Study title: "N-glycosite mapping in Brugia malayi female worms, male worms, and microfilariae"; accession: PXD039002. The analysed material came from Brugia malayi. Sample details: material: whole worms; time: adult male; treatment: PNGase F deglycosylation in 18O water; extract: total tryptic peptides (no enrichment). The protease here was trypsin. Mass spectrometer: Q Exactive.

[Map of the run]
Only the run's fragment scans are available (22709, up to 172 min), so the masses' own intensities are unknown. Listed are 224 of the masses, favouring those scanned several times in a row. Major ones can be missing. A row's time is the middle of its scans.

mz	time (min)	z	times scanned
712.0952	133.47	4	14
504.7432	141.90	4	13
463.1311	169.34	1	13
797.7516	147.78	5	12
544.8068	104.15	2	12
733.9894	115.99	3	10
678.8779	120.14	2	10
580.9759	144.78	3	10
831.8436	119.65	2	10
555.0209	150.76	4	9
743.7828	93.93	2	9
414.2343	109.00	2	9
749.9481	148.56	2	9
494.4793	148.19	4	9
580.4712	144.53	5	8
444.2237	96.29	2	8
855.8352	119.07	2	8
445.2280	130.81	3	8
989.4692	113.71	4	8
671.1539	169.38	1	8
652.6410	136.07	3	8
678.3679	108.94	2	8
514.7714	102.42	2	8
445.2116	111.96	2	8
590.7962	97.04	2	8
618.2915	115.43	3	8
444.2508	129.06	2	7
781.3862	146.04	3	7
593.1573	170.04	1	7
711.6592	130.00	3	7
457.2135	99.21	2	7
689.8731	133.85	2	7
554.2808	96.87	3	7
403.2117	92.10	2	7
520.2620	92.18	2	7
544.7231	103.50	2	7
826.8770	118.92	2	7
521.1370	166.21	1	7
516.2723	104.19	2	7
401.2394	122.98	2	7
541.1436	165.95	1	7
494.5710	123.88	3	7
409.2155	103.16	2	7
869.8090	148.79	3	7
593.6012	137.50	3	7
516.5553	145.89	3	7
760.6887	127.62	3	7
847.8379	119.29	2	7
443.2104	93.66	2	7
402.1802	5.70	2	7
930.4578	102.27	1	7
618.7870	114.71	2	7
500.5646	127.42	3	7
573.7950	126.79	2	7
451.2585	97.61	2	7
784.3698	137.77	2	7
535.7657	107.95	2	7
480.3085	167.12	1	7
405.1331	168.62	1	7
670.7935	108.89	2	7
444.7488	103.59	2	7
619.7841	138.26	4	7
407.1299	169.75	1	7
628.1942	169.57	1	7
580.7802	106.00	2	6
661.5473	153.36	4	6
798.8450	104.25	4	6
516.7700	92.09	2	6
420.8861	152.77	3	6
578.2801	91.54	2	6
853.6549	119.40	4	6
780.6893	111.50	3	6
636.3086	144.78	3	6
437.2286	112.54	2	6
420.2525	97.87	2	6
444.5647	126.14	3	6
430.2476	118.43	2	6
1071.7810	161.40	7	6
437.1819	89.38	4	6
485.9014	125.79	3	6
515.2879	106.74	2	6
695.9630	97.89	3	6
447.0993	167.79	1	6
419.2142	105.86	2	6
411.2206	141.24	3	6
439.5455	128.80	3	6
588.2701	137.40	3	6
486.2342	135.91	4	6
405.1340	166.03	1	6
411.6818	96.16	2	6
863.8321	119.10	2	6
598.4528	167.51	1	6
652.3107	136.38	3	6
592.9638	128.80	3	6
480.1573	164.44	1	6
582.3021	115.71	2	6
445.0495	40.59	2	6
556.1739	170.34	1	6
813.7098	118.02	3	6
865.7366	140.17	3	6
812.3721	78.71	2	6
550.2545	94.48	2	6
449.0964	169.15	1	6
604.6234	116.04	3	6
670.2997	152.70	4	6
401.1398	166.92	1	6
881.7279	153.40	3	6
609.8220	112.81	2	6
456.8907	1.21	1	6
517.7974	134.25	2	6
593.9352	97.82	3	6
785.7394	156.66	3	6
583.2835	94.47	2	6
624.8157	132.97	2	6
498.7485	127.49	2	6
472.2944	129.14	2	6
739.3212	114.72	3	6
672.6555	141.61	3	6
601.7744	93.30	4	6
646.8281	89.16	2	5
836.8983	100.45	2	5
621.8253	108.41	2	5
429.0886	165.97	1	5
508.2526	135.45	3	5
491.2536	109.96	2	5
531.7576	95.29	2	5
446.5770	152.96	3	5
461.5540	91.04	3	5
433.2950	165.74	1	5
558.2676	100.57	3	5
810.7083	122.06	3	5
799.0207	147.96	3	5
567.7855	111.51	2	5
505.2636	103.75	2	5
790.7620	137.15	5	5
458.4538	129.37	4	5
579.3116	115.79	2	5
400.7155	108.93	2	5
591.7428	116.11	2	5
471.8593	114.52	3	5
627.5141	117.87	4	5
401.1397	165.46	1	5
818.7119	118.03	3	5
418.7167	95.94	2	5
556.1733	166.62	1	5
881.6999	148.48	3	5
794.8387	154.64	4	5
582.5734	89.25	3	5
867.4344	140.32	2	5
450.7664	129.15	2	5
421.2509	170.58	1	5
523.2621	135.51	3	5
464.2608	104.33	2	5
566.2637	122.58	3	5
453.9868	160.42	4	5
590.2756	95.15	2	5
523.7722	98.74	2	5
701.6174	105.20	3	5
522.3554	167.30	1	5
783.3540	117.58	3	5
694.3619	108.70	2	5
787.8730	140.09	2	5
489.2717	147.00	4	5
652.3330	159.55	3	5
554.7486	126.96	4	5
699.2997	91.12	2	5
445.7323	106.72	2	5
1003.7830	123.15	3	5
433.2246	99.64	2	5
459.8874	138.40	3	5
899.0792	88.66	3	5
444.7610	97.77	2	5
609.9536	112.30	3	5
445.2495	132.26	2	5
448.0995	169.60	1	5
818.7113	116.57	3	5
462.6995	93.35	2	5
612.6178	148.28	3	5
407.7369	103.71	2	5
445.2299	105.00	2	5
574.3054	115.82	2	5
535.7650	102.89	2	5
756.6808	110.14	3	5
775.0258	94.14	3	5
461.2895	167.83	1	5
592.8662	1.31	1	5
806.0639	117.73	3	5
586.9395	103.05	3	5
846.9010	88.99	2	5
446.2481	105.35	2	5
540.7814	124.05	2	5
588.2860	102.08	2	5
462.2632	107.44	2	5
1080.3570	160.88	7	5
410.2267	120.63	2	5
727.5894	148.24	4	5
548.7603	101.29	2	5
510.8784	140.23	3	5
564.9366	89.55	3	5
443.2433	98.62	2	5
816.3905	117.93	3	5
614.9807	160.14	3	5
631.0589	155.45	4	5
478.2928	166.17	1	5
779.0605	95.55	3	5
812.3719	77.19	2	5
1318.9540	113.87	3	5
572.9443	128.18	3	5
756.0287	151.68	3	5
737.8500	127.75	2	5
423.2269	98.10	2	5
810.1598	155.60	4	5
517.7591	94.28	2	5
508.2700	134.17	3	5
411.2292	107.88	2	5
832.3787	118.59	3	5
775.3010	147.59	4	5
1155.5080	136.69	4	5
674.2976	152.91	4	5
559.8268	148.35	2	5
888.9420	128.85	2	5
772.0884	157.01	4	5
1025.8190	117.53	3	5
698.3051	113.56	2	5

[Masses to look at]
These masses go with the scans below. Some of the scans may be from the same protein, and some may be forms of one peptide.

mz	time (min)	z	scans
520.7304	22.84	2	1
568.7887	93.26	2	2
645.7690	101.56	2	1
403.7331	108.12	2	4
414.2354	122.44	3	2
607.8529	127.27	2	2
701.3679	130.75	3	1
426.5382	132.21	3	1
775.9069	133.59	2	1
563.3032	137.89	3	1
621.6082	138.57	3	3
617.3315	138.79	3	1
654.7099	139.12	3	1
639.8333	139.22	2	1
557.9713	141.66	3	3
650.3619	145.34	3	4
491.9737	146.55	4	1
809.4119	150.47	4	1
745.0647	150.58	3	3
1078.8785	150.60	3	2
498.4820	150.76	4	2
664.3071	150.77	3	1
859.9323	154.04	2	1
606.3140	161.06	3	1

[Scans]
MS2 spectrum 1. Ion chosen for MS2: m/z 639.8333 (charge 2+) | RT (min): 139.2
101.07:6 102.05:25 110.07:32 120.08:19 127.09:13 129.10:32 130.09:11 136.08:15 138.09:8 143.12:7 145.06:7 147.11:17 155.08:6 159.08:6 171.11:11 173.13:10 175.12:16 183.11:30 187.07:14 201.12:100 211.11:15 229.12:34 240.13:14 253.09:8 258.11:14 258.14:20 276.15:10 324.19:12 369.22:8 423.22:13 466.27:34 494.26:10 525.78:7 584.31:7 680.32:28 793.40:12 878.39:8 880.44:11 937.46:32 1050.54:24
Likeliest peptide: EVLGSLGEAFEK, 99%
Protein: Prion-like-, putative (Bma-ketn-1, A0A4E9FQM8)
Explained peaks:
201.12 a2
229.12 b2
129.10 y1-H2O
937.46 y9
680.32 y6
102.05 a1
1050.54 y10
258.14 y2-H2O
120.08 imm. F
147.11 y1
211.11 b2-H2O
258.11 GEA internal
187.07 GE internal
423.22 y3
793.40 y7
324.19 b3-H2O
880.44 y8
171.11 LG internal
130.09 y1-NH3
494.26 y4
276.15 y2
525.78 y10^2
143.12 LG-CO internal
145.06 GS internal
159.08 GE-CO internal

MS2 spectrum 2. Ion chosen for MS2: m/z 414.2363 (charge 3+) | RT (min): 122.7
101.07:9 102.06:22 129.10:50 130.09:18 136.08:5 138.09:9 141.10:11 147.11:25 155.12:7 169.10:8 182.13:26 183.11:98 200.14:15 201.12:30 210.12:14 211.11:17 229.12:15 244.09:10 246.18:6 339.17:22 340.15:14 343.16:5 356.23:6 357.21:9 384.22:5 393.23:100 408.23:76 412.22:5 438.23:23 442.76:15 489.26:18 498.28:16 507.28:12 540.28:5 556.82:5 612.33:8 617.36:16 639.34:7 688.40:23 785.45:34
Likeliest peptide: QVEVPAKDQVK, 99%
Protein: Prion-like-, putative (Bma-ketn-1, A0A4E9FQM8)
Explained peaks:
393.23 y7^2
408.23 p-H2O^3
129.10 y1-H2O
785.45 y7
201.12 VE-CO internal
147.11 y1
438.23 b4-H2O
688.40 y6
339.17 b3-H2O
102.06 imm. E
489.26 y4
130.09 y1-NH3
211.11 b2-NH3
498.28 y9-H2O^2
617.36 y5
200.14 a2
442.76 y8^2
229.12 VE internal
210.12 b2-H2O
340.15 b3-NH3
507.28 y9^2
141.10 PA-CO internal
244.09 DQ internal
101.07 a1
357.21 y3-NH3
169.10 PA internal
639.34 PAKDQV internal
356.23 y3-H2O
246.18 y2
343.16 DQV internal
412.22 PAKD internal
540.28 PAKDQ internal
384.22 y7-H2O^2
556.82 y10^2

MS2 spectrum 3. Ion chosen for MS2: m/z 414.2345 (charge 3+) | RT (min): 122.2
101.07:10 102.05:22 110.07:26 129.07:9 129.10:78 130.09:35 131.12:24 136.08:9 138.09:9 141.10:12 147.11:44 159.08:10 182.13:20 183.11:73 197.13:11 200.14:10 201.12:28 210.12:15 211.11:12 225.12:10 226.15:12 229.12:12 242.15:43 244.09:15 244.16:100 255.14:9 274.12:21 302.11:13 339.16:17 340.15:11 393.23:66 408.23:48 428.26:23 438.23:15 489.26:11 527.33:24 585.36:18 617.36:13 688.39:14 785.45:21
The same precursor as scan 2. Shared peaks include that scan's y1, y4, y5, y6, y7 and y7^2.
Likeliest peptide: QVEVPAKDQVK, 99%
Protein: Prion-like-, putative (Bma-ketn-1, A0A4E9FQM8)
Explained peaks:
129.10 y1-H2O
393.23 y7^2
408.23 p-H2O^3
147.11 y1
130.09 y1-NH3
102.05 imm. E
785.45 y7
339.16 b3-H2O
438.23 b4-H2O
210.12 b2-H2O
688.39 y6
617.36 y5
211.11 b2-NH3
489.26 y4
340.15 b3-NH3
200.14 a2
101.07 a1

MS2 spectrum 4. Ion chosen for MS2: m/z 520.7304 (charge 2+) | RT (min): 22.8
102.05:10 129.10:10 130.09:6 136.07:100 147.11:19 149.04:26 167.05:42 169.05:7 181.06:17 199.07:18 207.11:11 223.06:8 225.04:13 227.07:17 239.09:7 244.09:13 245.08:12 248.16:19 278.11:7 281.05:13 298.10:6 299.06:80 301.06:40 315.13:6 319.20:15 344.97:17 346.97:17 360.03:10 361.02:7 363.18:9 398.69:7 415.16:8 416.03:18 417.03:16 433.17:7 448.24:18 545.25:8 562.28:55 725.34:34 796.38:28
Likeliest peptide: EDAYNEATK, 99%
Protein: Prion-like-, putative (Bma-ketn-1, A0A4E9FQM8)
Explained peaks:
136.07 imm. Y
562.28 y5
725.34 y6
796.38 y7
147.11 y1
248.16 y2
448.24 y4
227.07 b2-H2O
319.20 y3
244.09 NE internal
245.08 b2
129.10 y1-H2O
102.05 a1
363.18 y6^2
545.25 y5-NH3
398.69 y7^2
278.11 YN internal
130.09 y1-NH3
298.10 b3-H2O
315.13 NEA internal

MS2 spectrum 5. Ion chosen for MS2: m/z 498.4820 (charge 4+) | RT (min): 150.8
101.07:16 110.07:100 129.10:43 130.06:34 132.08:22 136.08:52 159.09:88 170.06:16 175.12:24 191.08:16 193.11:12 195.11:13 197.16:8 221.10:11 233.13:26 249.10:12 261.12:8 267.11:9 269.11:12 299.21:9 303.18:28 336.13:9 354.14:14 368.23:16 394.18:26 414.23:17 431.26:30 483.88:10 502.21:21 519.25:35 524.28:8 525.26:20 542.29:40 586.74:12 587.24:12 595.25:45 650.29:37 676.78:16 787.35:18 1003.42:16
Likeliest peptide: KLGDQPYWSEHMSEQR, 99%
Protein: Prion-like-, putative (Bma-ketn-1, A0A4E9FQM8)
Explained peaks:
110.07 imm. H
159.09 imm. W
136.08 imm. Y
595.25 y9^2
542.29 b5
650.29 y5
519.25 y4
303.18 y2
233.13 PY-CO internal
394.18 y6^2
175.12 y1
502.21 y8^2
525.26 b5-NH3
787.35 y6
414.23 b4
1003.42 y8
676.78 y10^2
101.07 imm. Q
354.14 SEH internal
249.10 EH-H2O internal
269.11 HM internal
587.24 y9-NH3^2 isotope
586.74 y9-NH3^2
483.88 y11^3
267.11 EH internal
336.13 SEH-H2O internal
299.21 b3
524.28 b5-H2O
261.12 PY internal

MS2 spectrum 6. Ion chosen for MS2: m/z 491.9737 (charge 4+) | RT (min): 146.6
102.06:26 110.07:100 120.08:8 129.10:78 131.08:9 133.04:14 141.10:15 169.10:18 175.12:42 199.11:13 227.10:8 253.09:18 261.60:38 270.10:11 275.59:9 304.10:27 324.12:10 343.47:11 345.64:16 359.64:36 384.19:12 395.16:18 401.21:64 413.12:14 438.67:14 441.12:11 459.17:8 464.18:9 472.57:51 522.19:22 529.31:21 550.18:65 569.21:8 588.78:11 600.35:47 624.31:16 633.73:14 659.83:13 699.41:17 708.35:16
Likeliest peptide: HDC(cam)HPAASC(cam)TEVAKPER, 99%
Protein: EGF-like domain containing protein (Bma-mup-4, A0A4E9F8X6)
Explained peaks:
110.07 imm. H
550.18 b4
401.21 y3
472.57 y13^3
600.35 y5
175.12 y1
359.64 b6^2
102.06 imm. E
522.19 a4
529.31 y4
253.09 b2
395.16 b7^2
169.10 PA internal
699.41 y6
624.31 y11^2
708.35 y13^2
141.10 PA-CO internal
633.73 b11^2
133.04 imm. C(cam)
438.67 b8^2
413.12 b3
199.11 PE-CO internal
659.83 y12^2
384.19 y3-NH3
588.78 y10^2
324.12 b5^2
275.59 b4^2
227.10 PE internal
569.21 b10^2

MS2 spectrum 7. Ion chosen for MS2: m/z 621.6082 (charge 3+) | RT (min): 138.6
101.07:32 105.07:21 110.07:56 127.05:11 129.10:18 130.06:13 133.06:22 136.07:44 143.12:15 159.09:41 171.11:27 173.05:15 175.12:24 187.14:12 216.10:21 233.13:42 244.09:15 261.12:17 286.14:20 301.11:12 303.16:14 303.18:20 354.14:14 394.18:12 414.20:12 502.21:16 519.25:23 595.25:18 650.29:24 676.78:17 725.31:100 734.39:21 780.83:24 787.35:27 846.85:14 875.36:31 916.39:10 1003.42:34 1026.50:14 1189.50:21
Relative to scan 5, this peptide measures about 128.10 Da lighter. Recurring here: that scan's y4, y5, y6, y6^2, y8, y8^2, y9^2 and y10^2. Shifted by that mass: scan 5's b3 to 171.11 (b2 here), b4 to 286.14 (b3 here), b5 to 414.20 (b4 here).
Likeliest peptide: LGDQPYWSEHMSEQR, 99%
Protein: Prion-like-, putative (Bma-ketn-1, A0A4E9FQM8)
Explained peaks:
725.31 y11^2
110.07 imm. H
136.07 imm. Y
233.13 PY-CO internal
159.09 imm. W
1003.42 y8
101.07 imm. Q
875.36 y14^2
171.11 b2
787.35 y6
175.12 y1
650.29 y5
780.83 b13^2
519.25 y4
216.10 DQ-CO internal
1189.50 y9
303.18 y2
286.14 b3
595.25 y9^2
676.78 y10^2
261.12 PY internal
502.21 y8^2
143.12 a2
244.09 DQ internal
173.05 GD internal
354.14 SEH internal
846.85 y13^2
414.20 b4
301.11 GDQ internal
394.18 y6^2
916.39 y7

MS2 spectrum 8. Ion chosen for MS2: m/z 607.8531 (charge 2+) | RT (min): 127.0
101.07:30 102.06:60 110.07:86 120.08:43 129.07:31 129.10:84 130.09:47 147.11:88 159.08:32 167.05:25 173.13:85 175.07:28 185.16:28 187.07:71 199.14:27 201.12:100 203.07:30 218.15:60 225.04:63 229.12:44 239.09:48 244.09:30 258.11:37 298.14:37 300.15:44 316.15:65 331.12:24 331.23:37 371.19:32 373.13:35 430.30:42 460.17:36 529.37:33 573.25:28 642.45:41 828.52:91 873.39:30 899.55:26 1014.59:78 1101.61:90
Likeliest peptide: ISDAGEIVVIAK, 99%
Protein: Prion-like-, putative (Bma-ketn-1, A0A4E9FQM8)
Explained peaks:
201.12 b2
828.52 y8
1101.61 y11
147.11 y1
173.13 a2
129.10 y1-H2O
1014.59 y10
187.07 DA internal
316.15 b3
102.06 imm. E
218.15 y2
130.09 y1-NH3
300.15 GEI internal
430.30 y4
642.45 y6
298.14 b3-H2O
331.23 y3
258.11 AGE internal
373.13 DAGE internal
529.37 y5
371.19 AGEI internal
159.08 DA-CO internal
129.07 AG internal
203.07 SD internal
101.07 AG-CO internal
244.09 DAG internal
573.25 b6
175.07 SD-CO internal
199.14 VV internal
899.55 y9
331.12 SDAG internal

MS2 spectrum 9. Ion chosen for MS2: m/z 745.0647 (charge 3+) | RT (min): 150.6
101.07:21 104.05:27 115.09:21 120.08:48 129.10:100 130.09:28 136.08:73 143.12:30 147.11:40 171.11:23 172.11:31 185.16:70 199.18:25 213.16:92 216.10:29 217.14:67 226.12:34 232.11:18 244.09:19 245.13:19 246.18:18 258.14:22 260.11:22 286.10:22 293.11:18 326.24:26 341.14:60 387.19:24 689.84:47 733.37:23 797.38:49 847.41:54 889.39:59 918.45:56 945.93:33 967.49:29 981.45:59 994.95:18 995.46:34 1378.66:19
Likeliest peptide: VLIISDTLPQDAGIYEC(cam)VVK, 90%
Protein: Prion-like-, putative (Bma-ketn-1, A0A4E9FQM8)
Explained peaks:
129.10 y1-H2O
213.16 b2
136.08 imm. Y
185.16 a2
341.14 PQD internal
797.38 y6
689.84 y12^2
147.11 y1
967.49 y8
130.09 y1-NH3
326.24 b3
101.07 imm. Q
1378.66 y12
244.09 DAG internal
246.18 y2

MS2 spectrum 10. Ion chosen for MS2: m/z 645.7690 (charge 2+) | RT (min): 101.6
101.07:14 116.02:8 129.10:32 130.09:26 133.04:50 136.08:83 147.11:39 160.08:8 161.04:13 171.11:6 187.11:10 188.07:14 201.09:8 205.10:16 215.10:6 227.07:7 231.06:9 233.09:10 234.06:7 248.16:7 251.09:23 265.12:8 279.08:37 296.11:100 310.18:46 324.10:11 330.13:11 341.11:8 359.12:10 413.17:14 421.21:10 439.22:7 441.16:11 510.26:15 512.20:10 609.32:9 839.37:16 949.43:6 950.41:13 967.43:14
Likeliest peptide: C(cam)YQDDVAEYK, 99%
Protein: Prion-like-, putative (Bma-ketn-1, A0A4E9FQM8)
Explained peaks:
296.11 a2
136.08 imm. Y
133.04 a1
310.18 y2
147.11 y1
129.10 y1-H2O
130.09 y1-NH3
839.37 y7
510.26 y4
101.07 imm. Q
967.43 y8
950.41 y8-NH3
324.10 b2
330.13 DDV internal
421.21 y3-H2O
359.12 QDD internal
187.11 DV-CO internal
609.32 y5
231.06 DD internal
201.09 AE internal
439.22 y3
215.10 DV internal
171.11 VA internal
949.43 y8-H2O

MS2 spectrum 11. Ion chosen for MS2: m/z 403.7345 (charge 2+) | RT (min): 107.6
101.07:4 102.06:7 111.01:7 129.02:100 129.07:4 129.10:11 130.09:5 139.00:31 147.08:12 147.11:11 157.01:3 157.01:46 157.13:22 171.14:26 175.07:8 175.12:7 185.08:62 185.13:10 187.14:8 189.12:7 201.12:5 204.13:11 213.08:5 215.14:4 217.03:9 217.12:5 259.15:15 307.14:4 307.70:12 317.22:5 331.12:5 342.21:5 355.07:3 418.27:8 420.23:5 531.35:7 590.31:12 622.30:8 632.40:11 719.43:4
Likeliest peptide: SSTLTIGK, 99%
Protein: Prion-like-, putative (Bma-ketn-1, A0A4E9FQM8)
Explained peaks:
307.70 y6-H2O^2
147.08 a2
632.40 y6
204.13 y2
147.11 y1
129.10 y1-H2O
418.27 y4
175.07 b2
531.35 y5
130.09 y1-NH3
201.12 y4-NH3^2
317.22 y3
719.43 y7

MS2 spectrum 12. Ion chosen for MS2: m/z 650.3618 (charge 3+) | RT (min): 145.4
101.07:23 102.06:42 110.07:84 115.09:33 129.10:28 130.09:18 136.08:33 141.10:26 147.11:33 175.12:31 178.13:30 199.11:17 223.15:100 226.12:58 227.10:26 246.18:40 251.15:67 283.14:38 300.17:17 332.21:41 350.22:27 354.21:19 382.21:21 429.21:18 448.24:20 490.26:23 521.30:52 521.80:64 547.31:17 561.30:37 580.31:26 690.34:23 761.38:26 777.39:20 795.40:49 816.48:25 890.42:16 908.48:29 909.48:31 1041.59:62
Likeliest peptide: HIVTESQLPQGVLVSDVK, 99%
Protein: Prion-like-, putative (Bma-ketn-1, A0A4E9FQM8)
Explained peaks:
223.15 a2
110.07 imm. H
251.15 b2
521.80 y10^2 isotope
1041.59 y10
226.12 PQ internal
521.30 y10^2
795.40 b7
102.06 imm. E
332.21 b3-H2O
246.18 y2
283.14 PQG internal
147.11 y1
909.48 b8 isotope
908.48 b8
129.10 y1-H2O
350.22 b3
580.31 b5
816.48 y8
101.07 imm. Q
382.21 PQGV internal
777.39 b7-H2O
448.24 y4
130.09 y1-NH3
547.31 y5

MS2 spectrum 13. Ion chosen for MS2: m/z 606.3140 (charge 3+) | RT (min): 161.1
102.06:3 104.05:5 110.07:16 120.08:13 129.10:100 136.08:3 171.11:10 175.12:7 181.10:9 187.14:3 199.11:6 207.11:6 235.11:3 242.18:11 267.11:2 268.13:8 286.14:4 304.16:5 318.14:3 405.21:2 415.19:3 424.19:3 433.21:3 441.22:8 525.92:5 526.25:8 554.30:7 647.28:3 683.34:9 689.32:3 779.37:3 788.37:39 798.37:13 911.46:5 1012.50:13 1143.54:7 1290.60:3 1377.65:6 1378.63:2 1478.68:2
Likeliest peptide: LKPTSFMTIDELHER, 99%
Protein: Prion-like-, putative (Bma-ketn-1, A0A4E9FQM8)
Explained peaks:
788.37 y13^2
110.07 imm. H
1012.50 y8
120.08 imm. F
798.37 y6
242.18 b2
171.11 PT-CO internal
683.34 y5
181.10 PT-H2O internal
441.22 y3
268.13 PTS-H2O internal
526.25 y13^3 isotope
554.30 y4
1143.54 y9
175.12 y1
1377.65 y11
199.11 PT internal
207.11 SF-CO internal
525.92 y13^3
911.46 y7
104.05 imm. M
304.16 y2
286.14 PTS internal
235.11 SF internal
779.37 y13-H2O^2
424.19 y3-NH3
1290.60 y10
102.06 imm. E
689.32 y11^2
433.21 PTSF internal
1478.68 y12
267.11 HE internal

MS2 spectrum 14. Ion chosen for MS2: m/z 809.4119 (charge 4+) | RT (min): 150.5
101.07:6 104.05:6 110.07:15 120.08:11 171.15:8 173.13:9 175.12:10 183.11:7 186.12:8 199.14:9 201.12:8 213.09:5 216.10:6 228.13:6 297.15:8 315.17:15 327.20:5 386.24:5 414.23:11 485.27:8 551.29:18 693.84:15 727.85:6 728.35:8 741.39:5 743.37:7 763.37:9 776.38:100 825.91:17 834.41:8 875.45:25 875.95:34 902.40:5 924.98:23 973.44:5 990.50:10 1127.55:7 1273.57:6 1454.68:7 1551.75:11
Likeliest peptide: VTNVAGAQESMANLVVVPPTEHGVAPDFTQR, 99%
Protein: Prion-like-, putative (Bma-ketn-1, A0A4E9FQM8)
Explained peaks:
776.38 y14^2
875.95 y16^2 isotope
875.45 y16^2
924.98 y17^2
551.29 y4
825.91 y15^2
315.17 b3
110.07 imm. H
120.08 imm. F
414.23 b4
1551.75 y14
990.50 y9
175.12 y1
199.14 VV internal
763.37 y6
173.13 a2
201.12 b2
171.15 VV-CO internal
728.35 y13^2 isotope
485.27 b5
834.41 y7
297.15 b3-H2O
183.11 b2-H2O
1127.55 y10
216.10 TN internal
727.85 y13^2
228.13 NL internal
104.05 imm. M
1273.57 b13
101.07 imm. Q
327.20 NLV internal
213.09 PD internal
386.24 a4
741.39 b8

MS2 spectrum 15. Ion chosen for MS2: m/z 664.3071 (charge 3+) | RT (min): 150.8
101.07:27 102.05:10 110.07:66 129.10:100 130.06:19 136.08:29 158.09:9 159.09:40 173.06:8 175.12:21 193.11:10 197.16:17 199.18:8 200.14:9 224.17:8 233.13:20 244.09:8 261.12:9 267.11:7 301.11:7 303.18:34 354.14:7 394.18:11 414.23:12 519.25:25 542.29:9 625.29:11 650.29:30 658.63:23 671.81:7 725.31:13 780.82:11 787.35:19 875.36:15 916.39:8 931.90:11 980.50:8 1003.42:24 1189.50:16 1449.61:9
The same neutral mass as scan 5, in a different charge state and at about the same time. Shared peaks include that scan's b5, y1, y2, y4, y5, y6, y6^2 and y8.
Likeliest peptide: KLGDQPYWSEHMSEQR, 99%
Protein: Prion-like-, putative (Bma-ketn-1, A0A4E9FQM8)
Explained peaks:
110.07 imm. H
159.09 imm. W
303.18 y2
650.29 y5
136.08 imm. Y
101.07 imm. Q
519.25 y4
1003.42 y8
658.63 p-NH3^3
175.12 y1
233.13 PY-CO internal
787.35 y6
1189.50 y9
875.36 y14^2
725.31 y11^2
414.23 b4
780.82 y12-NH3^2
394.18 y6^2
931.90 y15^2
102.05 imm. E
542.29 b5
261.12 PY internal
1449.61 y11
158.09 y1-NH3
173.06 GD internal
916.39 y7
244.09 DQ internal
224.17 b2-H2O
354.14 SEH internal
301.11 GDQ internal
267.11 EH internal

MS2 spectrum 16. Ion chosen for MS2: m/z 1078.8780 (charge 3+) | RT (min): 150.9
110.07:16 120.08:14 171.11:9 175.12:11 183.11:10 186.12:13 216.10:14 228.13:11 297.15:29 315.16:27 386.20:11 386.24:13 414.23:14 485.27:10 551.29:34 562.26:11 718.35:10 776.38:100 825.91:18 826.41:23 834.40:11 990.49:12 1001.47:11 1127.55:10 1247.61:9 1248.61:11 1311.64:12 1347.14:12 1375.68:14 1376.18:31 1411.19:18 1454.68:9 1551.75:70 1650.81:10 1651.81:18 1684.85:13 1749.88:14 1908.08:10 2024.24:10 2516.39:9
The same neutral mass as scan 14, at another charge and at about the same time. Shared peaks include scan 14's y1, y4, y7, y9, y10, y14, y14^2 and y15^2.
Likeliest peptide: VTNVAGAQESMANLVVVPPTEHGVAPDFTQR, 90%
Protein: Prion-like-, putative (Bma-ketn-1, A0A4E9FQM8)
Explained peaks:
776.38 y14^2
1551.75 y14
551.29 y4
1376.18 y26^2 isotope
297.15 b3-H2O
315.16 b3
826.41 y15^2 isotope
825.91 y15^2
1411.19 y27^2
1651.81 y15 isotope
110.07 imm. H
414.23 b4
1375.68 y26^2
216.10 TN internal
1749.88 y16
120.08 imm. F
386.24 a4
1311.64 y24^2
1347.14 y25^2
990.49 y9
386.20 TNVA internal
228.13 NL internal
834.40 y7
175.12 y1
562.26 PPTEH internal
183.11 b2-H2O
1650.81 y15
485.27 b5
1127.55 y10
1247.61 y23^2
171.11 VA internal
1454.68 y13

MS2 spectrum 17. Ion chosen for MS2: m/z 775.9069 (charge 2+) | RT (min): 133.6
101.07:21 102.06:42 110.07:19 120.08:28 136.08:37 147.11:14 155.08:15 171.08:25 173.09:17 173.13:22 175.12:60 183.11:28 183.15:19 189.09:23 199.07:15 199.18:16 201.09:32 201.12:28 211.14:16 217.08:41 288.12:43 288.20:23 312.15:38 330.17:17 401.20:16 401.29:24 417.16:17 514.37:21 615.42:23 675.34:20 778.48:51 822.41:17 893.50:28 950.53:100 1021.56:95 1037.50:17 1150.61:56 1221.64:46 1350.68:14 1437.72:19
Likeliest peptide: ISEAEAGDYTIIIR, 99%
Protein: Prion-like-, putative (Bma-ketn-1, A0A4E9FQM8)
Explained peaks:
950.53 y8
1021.56 y9
175.12 y1
1150.61 y10
778.48 y6
1221.64 y11
288.12 SEA internal
102.06 imm. E
217.08 SE internal
312.15 b3-H2O
136.08 imm. Y
201.09 EA internal
201.12 b2
893.50 y7
183.11 b2-H2O
401.29 y3
189.09 SE-CO internal
288.20 y2
615.42 y5
173.13 a2
514.37 y4
1437.72 y13
330.17 b3
417.16 SEAE internal
173.09 EA-CO internal
401.20 b4
199.07 SE-H2O internal
1350.68 y12

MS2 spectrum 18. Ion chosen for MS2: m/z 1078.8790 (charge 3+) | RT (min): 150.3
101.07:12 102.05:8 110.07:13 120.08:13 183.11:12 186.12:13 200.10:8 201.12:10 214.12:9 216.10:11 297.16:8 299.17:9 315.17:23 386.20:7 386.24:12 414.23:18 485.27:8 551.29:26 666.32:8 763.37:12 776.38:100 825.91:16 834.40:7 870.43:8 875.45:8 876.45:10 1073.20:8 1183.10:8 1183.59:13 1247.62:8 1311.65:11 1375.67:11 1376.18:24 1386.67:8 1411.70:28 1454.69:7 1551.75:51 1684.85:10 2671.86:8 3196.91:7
The same precursor as scan 16. Recurring here: that scan's y7, y13, y14, y14^2, y15^2, y23^2, y24^2 and y26^2.
Likeliest peptide: VTNVAGAQESMANLVVVPPTEHGVAPDFTQR, 99%
Protein: Prion-like-, putative (Bma-ketn-1, A0A4E9FQM8)
Explained peaks:
776.38 y14^2
1551.75 y14
551.29 y4
1376.18 y26^2 isotope
315.17 b3
414.23 b4
825.91 y15^2
186.12 NV-CO internal
120.08 imm. F
110.07 imm. H
386.24 a4
101.07 imm. Q
183.11 b2-H2O
763.37 y6
216.10 TN internal
1311.65 y24^2
1375.67 y26^2
201.12 b2
214.12 NV internal
299.17 ANL internal
297.16 b3-H2O
1247.62 y23^2
1073.20 p-NH3^3
485.27 b5
1386.67 b14
666.32 y5
200.10 AQ internal
102.05 imm. E
1183.10 y22^2
870.43 b9
875.45 y16^2
1454.69 y13
386.20 TNVA internal
834.40 y7

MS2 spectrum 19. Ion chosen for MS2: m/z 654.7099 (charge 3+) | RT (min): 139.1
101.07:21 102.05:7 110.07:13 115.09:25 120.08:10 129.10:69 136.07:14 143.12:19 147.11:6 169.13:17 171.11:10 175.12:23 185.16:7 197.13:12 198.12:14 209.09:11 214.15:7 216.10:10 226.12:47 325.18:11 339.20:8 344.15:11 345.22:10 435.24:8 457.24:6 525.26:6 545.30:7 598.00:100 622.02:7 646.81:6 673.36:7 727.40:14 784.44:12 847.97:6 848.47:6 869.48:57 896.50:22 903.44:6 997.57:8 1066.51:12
Likeliest peptide: VAPQISQQLKPVQAEIGR, 99%
Protein: Prion-like-, putative (Bma-ketn-1, A0A4E9FQM8)
Explained peaks:
598.00 y16^3
869.48 y8
175.12 y1
896.50 y16^2
101.07 imm. Q
143.12 a2
727.40 y13^2
344.15 SQQ internal
325.18 PVQ internal
171.11 b2
345.22 y3
339.20 PQI internal
435.24 y8^2
997.57 y9
545.30 y5
673.36 y6
102.05 imm. E
848.47 y15^2 isotope
457.24 y4-NH3
525.26 PVQAE internal
847.97 y15^2

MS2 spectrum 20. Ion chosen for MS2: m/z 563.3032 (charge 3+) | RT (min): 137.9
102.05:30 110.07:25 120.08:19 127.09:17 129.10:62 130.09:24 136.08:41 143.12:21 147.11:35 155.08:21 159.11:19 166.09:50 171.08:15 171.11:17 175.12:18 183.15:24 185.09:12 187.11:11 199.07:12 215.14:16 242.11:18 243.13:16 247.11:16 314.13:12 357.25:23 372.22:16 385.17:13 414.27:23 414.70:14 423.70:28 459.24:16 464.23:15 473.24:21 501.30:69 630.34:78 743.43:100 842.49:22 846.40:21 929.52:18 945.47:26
Likeliest peptide: VM(ox)KPSEASVIESGPLK, 99%
Protein: Prion-like-, putative (Bma-ketn-1, A0A4E9FQM8)
Explained peaks:
743.43 y7
630.34 y6
501.30 y5
129.10 y1-H2O
147.11 y1
102.05 imm. E
423.70 b8^2
945.47 b9
130.09 y1-NH3
357.25 y3
414.27 y4
842.49 y8
846.40 b8
155.08 GP internal
473.24 b9^2
159.11 SV-CO internal
242.11 SGP internal
929.52 y9
127.09 GP-CO internal
372.22 y7^2
247.11 b2
215.14 IE-CO internal
243.13 IE internal
464.23 b9-H2O^2
414.70 b8-H2O^2
385.17 PSEA internal
185.09 PS internal
314.13 PSE internal
187.11 SV internal

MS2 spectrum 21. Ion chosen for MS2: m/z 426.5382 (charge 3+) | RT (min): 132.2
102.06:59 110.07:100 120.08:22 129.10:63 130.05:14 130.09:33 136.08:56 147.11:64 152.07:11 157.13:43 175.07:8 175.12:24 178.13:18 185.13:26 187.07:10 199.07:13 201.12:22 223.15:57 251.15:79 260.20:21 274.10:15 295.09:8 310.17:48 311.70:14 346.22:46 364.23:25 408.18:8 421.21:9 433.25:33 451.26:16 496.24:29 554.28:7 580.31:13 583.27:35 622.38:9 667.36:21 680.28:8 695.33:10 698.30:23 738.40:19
Likeliest peptide: HLISEDSGEYK, 99%
Protein: Prion-like-, putative (Bma-ketn-1, A0A4E9FQM8)
Explained peaks:
110.07 imm. H
251.15 b2
147.11 y1
129.10 y1-H2O
102.06 imm. E
223.15 a2
136.08 imm. Y
310.17 y2
346.22 b3-H2O
583.27 y5
433.25 b4-H2O
130.09 y1-NH3
496.24 y4
364.23 b3
698.30 y6
201.12 IS internal
451.26 b4
274.10 SGE internal
580.31 b5
695.33 b6
187.07 GE internal
421.21 y3-H2O
680.28 y6-H2O

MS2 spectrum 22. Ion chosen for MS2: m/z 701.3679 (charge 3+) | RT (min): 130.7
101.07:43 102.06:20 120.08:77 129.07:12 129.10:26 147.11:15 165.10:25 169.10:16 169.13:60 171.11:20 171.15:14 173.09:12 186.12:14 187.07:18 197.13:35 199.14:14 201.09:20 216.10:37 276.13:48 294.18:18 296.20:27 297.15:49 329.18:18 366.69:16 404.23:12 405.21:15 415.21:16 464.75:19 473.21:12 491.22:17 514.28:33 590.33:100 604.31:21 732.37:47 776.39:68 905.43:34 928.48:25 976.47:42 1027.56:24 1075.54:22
Likeliest peptide: FQSQIQPVVVAEGEPAQFK, 99%
Protein: Prion-like-, putative (Bma-ketn-1, A0A4E9FQM8)
Explained peaks:
590.33 y5
120.08 imm. F
776.39 y7
169.13 PV-CO internal
297.15 PAQ internal
276.13 b2
732.37 b6
101.07 imm. Q
976.47 y9
216.10 QS internal
197.13 PV internal
905.43 y8
296.20 PVV internal
129.10 y1-H2O
928.48 b8
1027.56 b9
1075.54 y10
604.31 b5
171.11 VA internal
102.06 imm. E
201.09 AE internal
294.18 y2
329.18 SQI internal
187.07 EG internal
491.22 b4
169.10 PA internal
405.21 y3-NH3
147.11 y1
171.15 VV-CO internal
199.14 VV internal
473.21 b4-H2O
173.09 AE-CO internal
404.23 y3-H2O

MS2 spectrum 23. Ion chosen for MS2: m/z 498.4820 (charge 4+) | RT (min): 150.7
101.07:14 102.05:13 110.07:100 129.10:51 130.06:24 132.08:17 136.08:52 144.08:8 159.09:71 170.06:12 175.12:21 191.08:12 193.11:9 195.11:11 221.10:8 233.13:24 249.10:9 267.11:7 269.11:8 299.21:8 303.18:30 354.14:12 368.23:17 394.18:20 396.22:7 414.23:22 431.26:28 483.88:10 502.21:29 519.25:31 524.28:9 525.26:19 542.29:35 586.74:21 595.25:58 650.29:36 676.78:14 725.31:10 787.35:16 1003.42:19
Same precursor as scan 5 and at about the same time. Recurring here: scan 5's y5, y6, y6^2, y8, y8^2, y9^2, y10^2 and y11^3.
Likeliest peptide: KLGDQPYWSEHMSEQR, 99%
Protein: Prion-like-, putative (Bma-ketn-1, A0A4E9FQM8)
Explained peaks:
110.07 imm. H
159.09 imm. W
595.25 y9^2
136.08 imm. Y
650.29 y5
542.29 b5
519.25 y4
303.18 y2
502.21 y8^2
414.23 b4
175.12 y1
586.74 y9-NH3^2
394.18 y6^2
525.26 b5-NH3
1003.42 y8
787.35 y6
101.07 imm. Q
676.78 y10^2
102.05 imm. E
354.14 SEH internal
725.31 y11^2
483.88 y11^3
524.28 b5-H2O
249.10 EH-H2O internal
269.11 HM internal
299.21 b3
396.22 b4-H2O
267.11 EH internal

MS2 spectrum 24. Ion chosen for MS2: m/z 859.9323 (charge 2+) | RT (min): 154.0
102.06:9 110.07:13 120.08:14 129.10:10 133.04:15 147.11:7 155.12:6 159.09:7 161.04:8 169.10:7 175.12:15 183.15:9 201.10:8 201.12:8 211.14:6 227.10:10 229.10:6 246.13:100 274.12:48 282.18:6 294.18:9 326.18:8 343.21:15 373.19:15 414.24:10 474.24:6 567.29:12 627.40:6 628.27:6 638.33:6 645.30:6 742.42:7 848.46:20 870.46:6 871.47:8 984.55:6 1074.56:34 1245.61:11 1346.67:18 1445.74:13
Likeliest peptide: C(cam)IVTGNPEPIASWFK, 99%
Protein: Prion-like-, putative (Bma-ketn-1, A0A4E9FQM8)
Explained peaks:
246.13 a2
274.12 b2
1074.56 y9
848.46 y7
1346.67 y12
133.04 a1
373.19 b3
120.08 imm. F
1445.74 y13
567.29 y4
1245.61 y11
129.10 y1-H2O
227.10 PE internal
294.18 y2
102.06 imm. E
183.15 PI-CO internal
201.12 VT internal
159.09 imm. W
147.11 y1
474.24 b4
645.30 b6
628.27 b6-NH3
282.18 PIA internal
638.33 y5
211.14 PI internal

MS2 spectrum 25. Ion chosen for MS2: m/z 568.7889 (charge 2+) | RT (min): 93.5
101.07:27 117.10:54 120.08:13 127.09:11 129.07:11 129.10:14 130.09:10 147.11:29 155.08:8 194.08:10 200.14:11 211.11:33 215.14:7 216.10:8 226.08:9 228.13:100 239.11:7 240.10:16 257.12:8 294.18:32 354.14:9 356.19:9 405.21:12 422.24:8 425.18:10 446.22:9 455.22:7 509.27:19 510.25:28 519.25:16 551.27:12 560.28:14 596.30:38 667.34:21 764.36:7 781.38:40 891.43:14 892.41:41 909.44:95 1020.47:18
Likeliest peptide: VQQNASSQFK, 99%
Protein: Prion-like-, putative (Bma-ketn-1, A0A4E9FQM8)
Explained peaks:
228.13 b2
909.44 y8
892.41 y8-NH3
781.38 y7
596.30 y5
211.11 b2-NH3
294.18 y2
147.11 y1
510.25 y9-H2O^2
101.07 imm. Q
667.34 y6
509.27 y4
1020.47 y9-NH3
519.25 y9^2
560.28 p-NH3^2
891.43 y8-H2O
129.10 y1-H2O
120.08 imm. F
405.21 y3-NH3
200.14 a2
130.09 y1-NH3
446.22 y8-H2O^2
356.19 b3
216.10 SQ internal
422.24 y3
257.12 QQ internal
764.36 y7-NH3
455.22 y8^2

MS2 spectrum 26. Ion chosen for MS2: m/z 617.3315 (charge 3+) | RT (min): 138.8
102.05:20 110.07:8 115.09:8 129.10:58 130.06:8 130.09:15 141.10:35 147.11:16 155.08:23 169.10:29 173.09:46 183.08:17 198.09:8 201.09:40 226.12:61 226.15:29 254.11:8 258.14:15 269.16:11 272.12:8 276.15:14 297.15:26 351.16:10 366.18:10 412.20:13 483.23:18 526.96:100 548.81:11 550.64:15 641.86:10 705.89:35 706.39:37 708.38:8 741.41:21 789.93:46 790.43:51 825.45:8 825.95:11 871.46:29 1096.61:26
Likeliest peptide: EAAPAGASVPKPQWAIEK, 99%
Protein: Prion-like-, putative (Bma-ketn-1, A0A4E9FQM8)
Explained peaks:
526.96 y15^3
226.12 PQ internal
129.10 y1-H2O
790.43 y15^2 isotope
173.09 a2
789.93 y15^2
201.09 b2
706.39 y13^2 isotope
141.10 AP-CO internal
705.89 y13^2
226.15 PK internal
169.10 AP internal
871.46 y7
297.15 APAG internal
1096.61 y9
741.41 y14^2
102.05 a1
483.23 PQWA internal
183.08 b2-H2O
147.11 y1
258.14 y2-H2O
130.09 y1-NH3
550.64 y16^3
276.15 y2
412.20 PQW internal
548.81 y9^2
825.95 y16^2 isotope
641.86 y11^2
351.16 b4-H2O
825.45 y16^2
708.38 PKPQWA internal
272.12 b3
254.11 b3-H2O

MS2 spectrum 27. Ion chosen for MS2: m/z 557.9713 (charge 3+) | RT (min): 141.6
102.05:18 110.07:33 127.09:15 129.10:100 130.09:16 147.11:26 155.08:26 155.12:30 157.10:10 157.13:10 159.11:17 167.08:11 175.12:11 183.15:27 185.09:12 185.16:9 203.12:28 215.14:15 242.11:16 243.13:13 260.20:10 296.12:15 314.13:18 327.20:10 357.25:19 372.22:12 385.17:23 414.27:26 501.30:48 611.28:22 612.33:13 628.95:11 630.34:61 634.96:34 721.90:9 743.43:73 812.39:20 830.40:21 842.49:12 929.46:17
Compared with scan 20, this peptide measures about 16.00 Da lighter. Shared peaks include scan 20's y1, y3, y4, y5, y6, y7, y7^2 and y8. Moved by the same mass: scan 20's b8 to 830.40.
Likeliest peptide: VMKPSEASVIESGPLK, 99%
Protein: Prion-like-, putative (Bma-ketn-1, A0A4E9FQM8)
Explained peaks:
129.10 y1-H2O
743.43 y7
630.34 y6
501.30 y5
203.12 a2
147.11 y1
414.27 y4
155.08 GP internal
385.17 PSEA internal
830.40 b8
812.39 b8-H2O
357.25 y3
102.05 imm. E
314.13 PSE internal
242.11 SGP internal
130.09 y1-NH3
127.09 GP-CO internal
296.12 PSE-H2O internal
215.14 IE-CO internal
612.33 y6-H2O
243.13 IE internal
185.09 PS internal
842.49 y8
372.22 y7^2
167.08 PS-H2O internal
157.10 PS-CO internal
260.20 y2

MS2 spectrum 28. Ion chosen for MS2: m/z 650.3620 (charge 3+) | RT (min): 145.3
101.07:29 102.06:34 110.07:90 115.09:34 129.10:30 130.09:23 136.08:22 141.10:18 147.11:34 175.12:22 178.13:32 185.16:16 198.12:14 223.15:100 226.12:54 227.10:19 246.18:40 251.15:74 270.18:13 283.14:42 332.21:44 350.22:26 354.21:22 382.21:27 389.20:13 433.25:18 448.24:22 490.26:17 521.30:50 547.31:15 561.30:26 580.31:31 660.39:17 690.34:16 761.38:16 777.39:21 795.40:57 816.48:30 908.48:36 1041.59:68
Same precursor as scan 12 and at about the same time. Shared peaks include that scan's b8, y1, y2, y4, y5, y8, y10 and y10^2.
Likeliest peptide: HIVTESQLPQGVLVSDVK, 99%
Protein: Prion-like-, putative (Bma-ketn-1, A0A4E9FQM8)
Explained peaks:
223.15 a2
110.07 imm. H
251.15 b2
1041.59 y10
795.40 b7
226.12 PQ internal
521.30 y10^2
332.21 b3-H2O
283.14 PQG internal
246.18 y2
908.48 b8
147.11 y1
102.06 imm. E
580.31 b5
816.48 y8
129.10 y1-H2O
101.07 imm. Q
382.21 PQGV internal
350.22 b3
130.09 y1-NH3
448.24 y4
777.39 b7-H2O
433.25 b4-H2O
660.39 y6
547.31 y5
198.12 PQ-CO internal
389.20 b7-H2O^2
270.18 GVL internal

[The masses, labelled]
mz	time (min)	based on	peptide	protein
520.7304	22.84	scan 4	EDAYNEATK	Bma-ketn-1
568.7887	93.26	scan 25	VQQNASSQFK	Bma-ketn-1
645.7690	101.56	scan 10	C(cam)YQDDVAEYK	Bma-ketn-1
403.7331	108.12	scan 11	SSTLTIGK	Bma-ketn-1
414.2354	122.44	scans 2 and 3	QVEVPAKDQVK	Bma-ketn-1
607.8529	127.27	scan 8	ISDAGEIVVIAK	Bma-ketn-1
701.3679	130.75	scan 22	FQSQIQPVVVAEGEPAQFK	Bma-ketn-1
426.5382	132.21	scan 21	HLISEDSGEYK	Bma-ketn-1
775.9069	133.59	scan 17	ISEAEAGDYTIIIR	Bma-ketn-1
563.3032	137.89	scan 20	VM(ox)KPSEASVIESGPLK	Bma-ketn-1
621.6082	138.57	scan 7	LGDQPYWSEHMSEQR	Bma-ketn-1
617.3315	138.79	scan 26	EAAPAGASVPKPQWAIEK	Bma-ketn-1
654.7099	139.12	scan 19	VAPQISQQLKPVQAEIGR	Bma-ketn-1
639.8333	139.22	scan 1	EVLGSLGEAFEK	Bma-ketn-1
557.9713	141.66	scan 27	VMKPSEASVIESGPLK	Bma-ketn-1
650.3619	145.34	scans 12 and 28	HIVTESQLPQGVLVSDVK	Bma-ketn-1
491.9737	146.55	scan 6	HDC(cam)HPAASC(cam)TEVAKPER	Bma-mup-4
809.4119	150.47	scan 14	VTNVAGAQESMANLVVVPPTEHGVAPDFTQR	Bma-ketn-1
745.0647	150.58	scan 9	VLIISDTLPQDAGIYEC(cam)VVK	Bma-ketn-1
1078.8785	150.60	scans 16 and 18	VTNVAGAQESMANLVVVPPTEHGVAPDFTQR	Bma-ketn-1
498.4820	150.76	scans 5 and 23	KLGDQPYWSEHMSEQR	Bma-ketn-1
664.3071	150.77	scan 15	KLGDQPYWSEHMSEQR	Bma-ketn-1
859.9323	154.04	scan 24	C(cam)IVTGNPEPIASWFK	Bma-ketn-1
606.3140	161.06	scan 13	LKPTSFMTIDELHER	Bma-ketn-1

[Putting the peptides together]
- Scans 1, 2, 3, 4, 5, 7, 8, 9, 10, 11, 12, 13, 14, 15, 16, 17, 18, 19, 20, 21, 22, 23, 24, 25, 26, 27 and 28: 20 peptides of Prion-like-, putative (Bma-ketn-1, A0A4E9FQM8). These scans cover residues 3726-3736, 3893-3901, 4000-4033, 4102-4113, 4138-4152, 4159-4170, 4262-4279, 4346-4356, 4365-4380, 4465-4482, 4521-4528, 4541-4571, 4577-4601, 4622-4641, 4675-4693, 4735-4744 and 4867-4880 of its 4897 residues.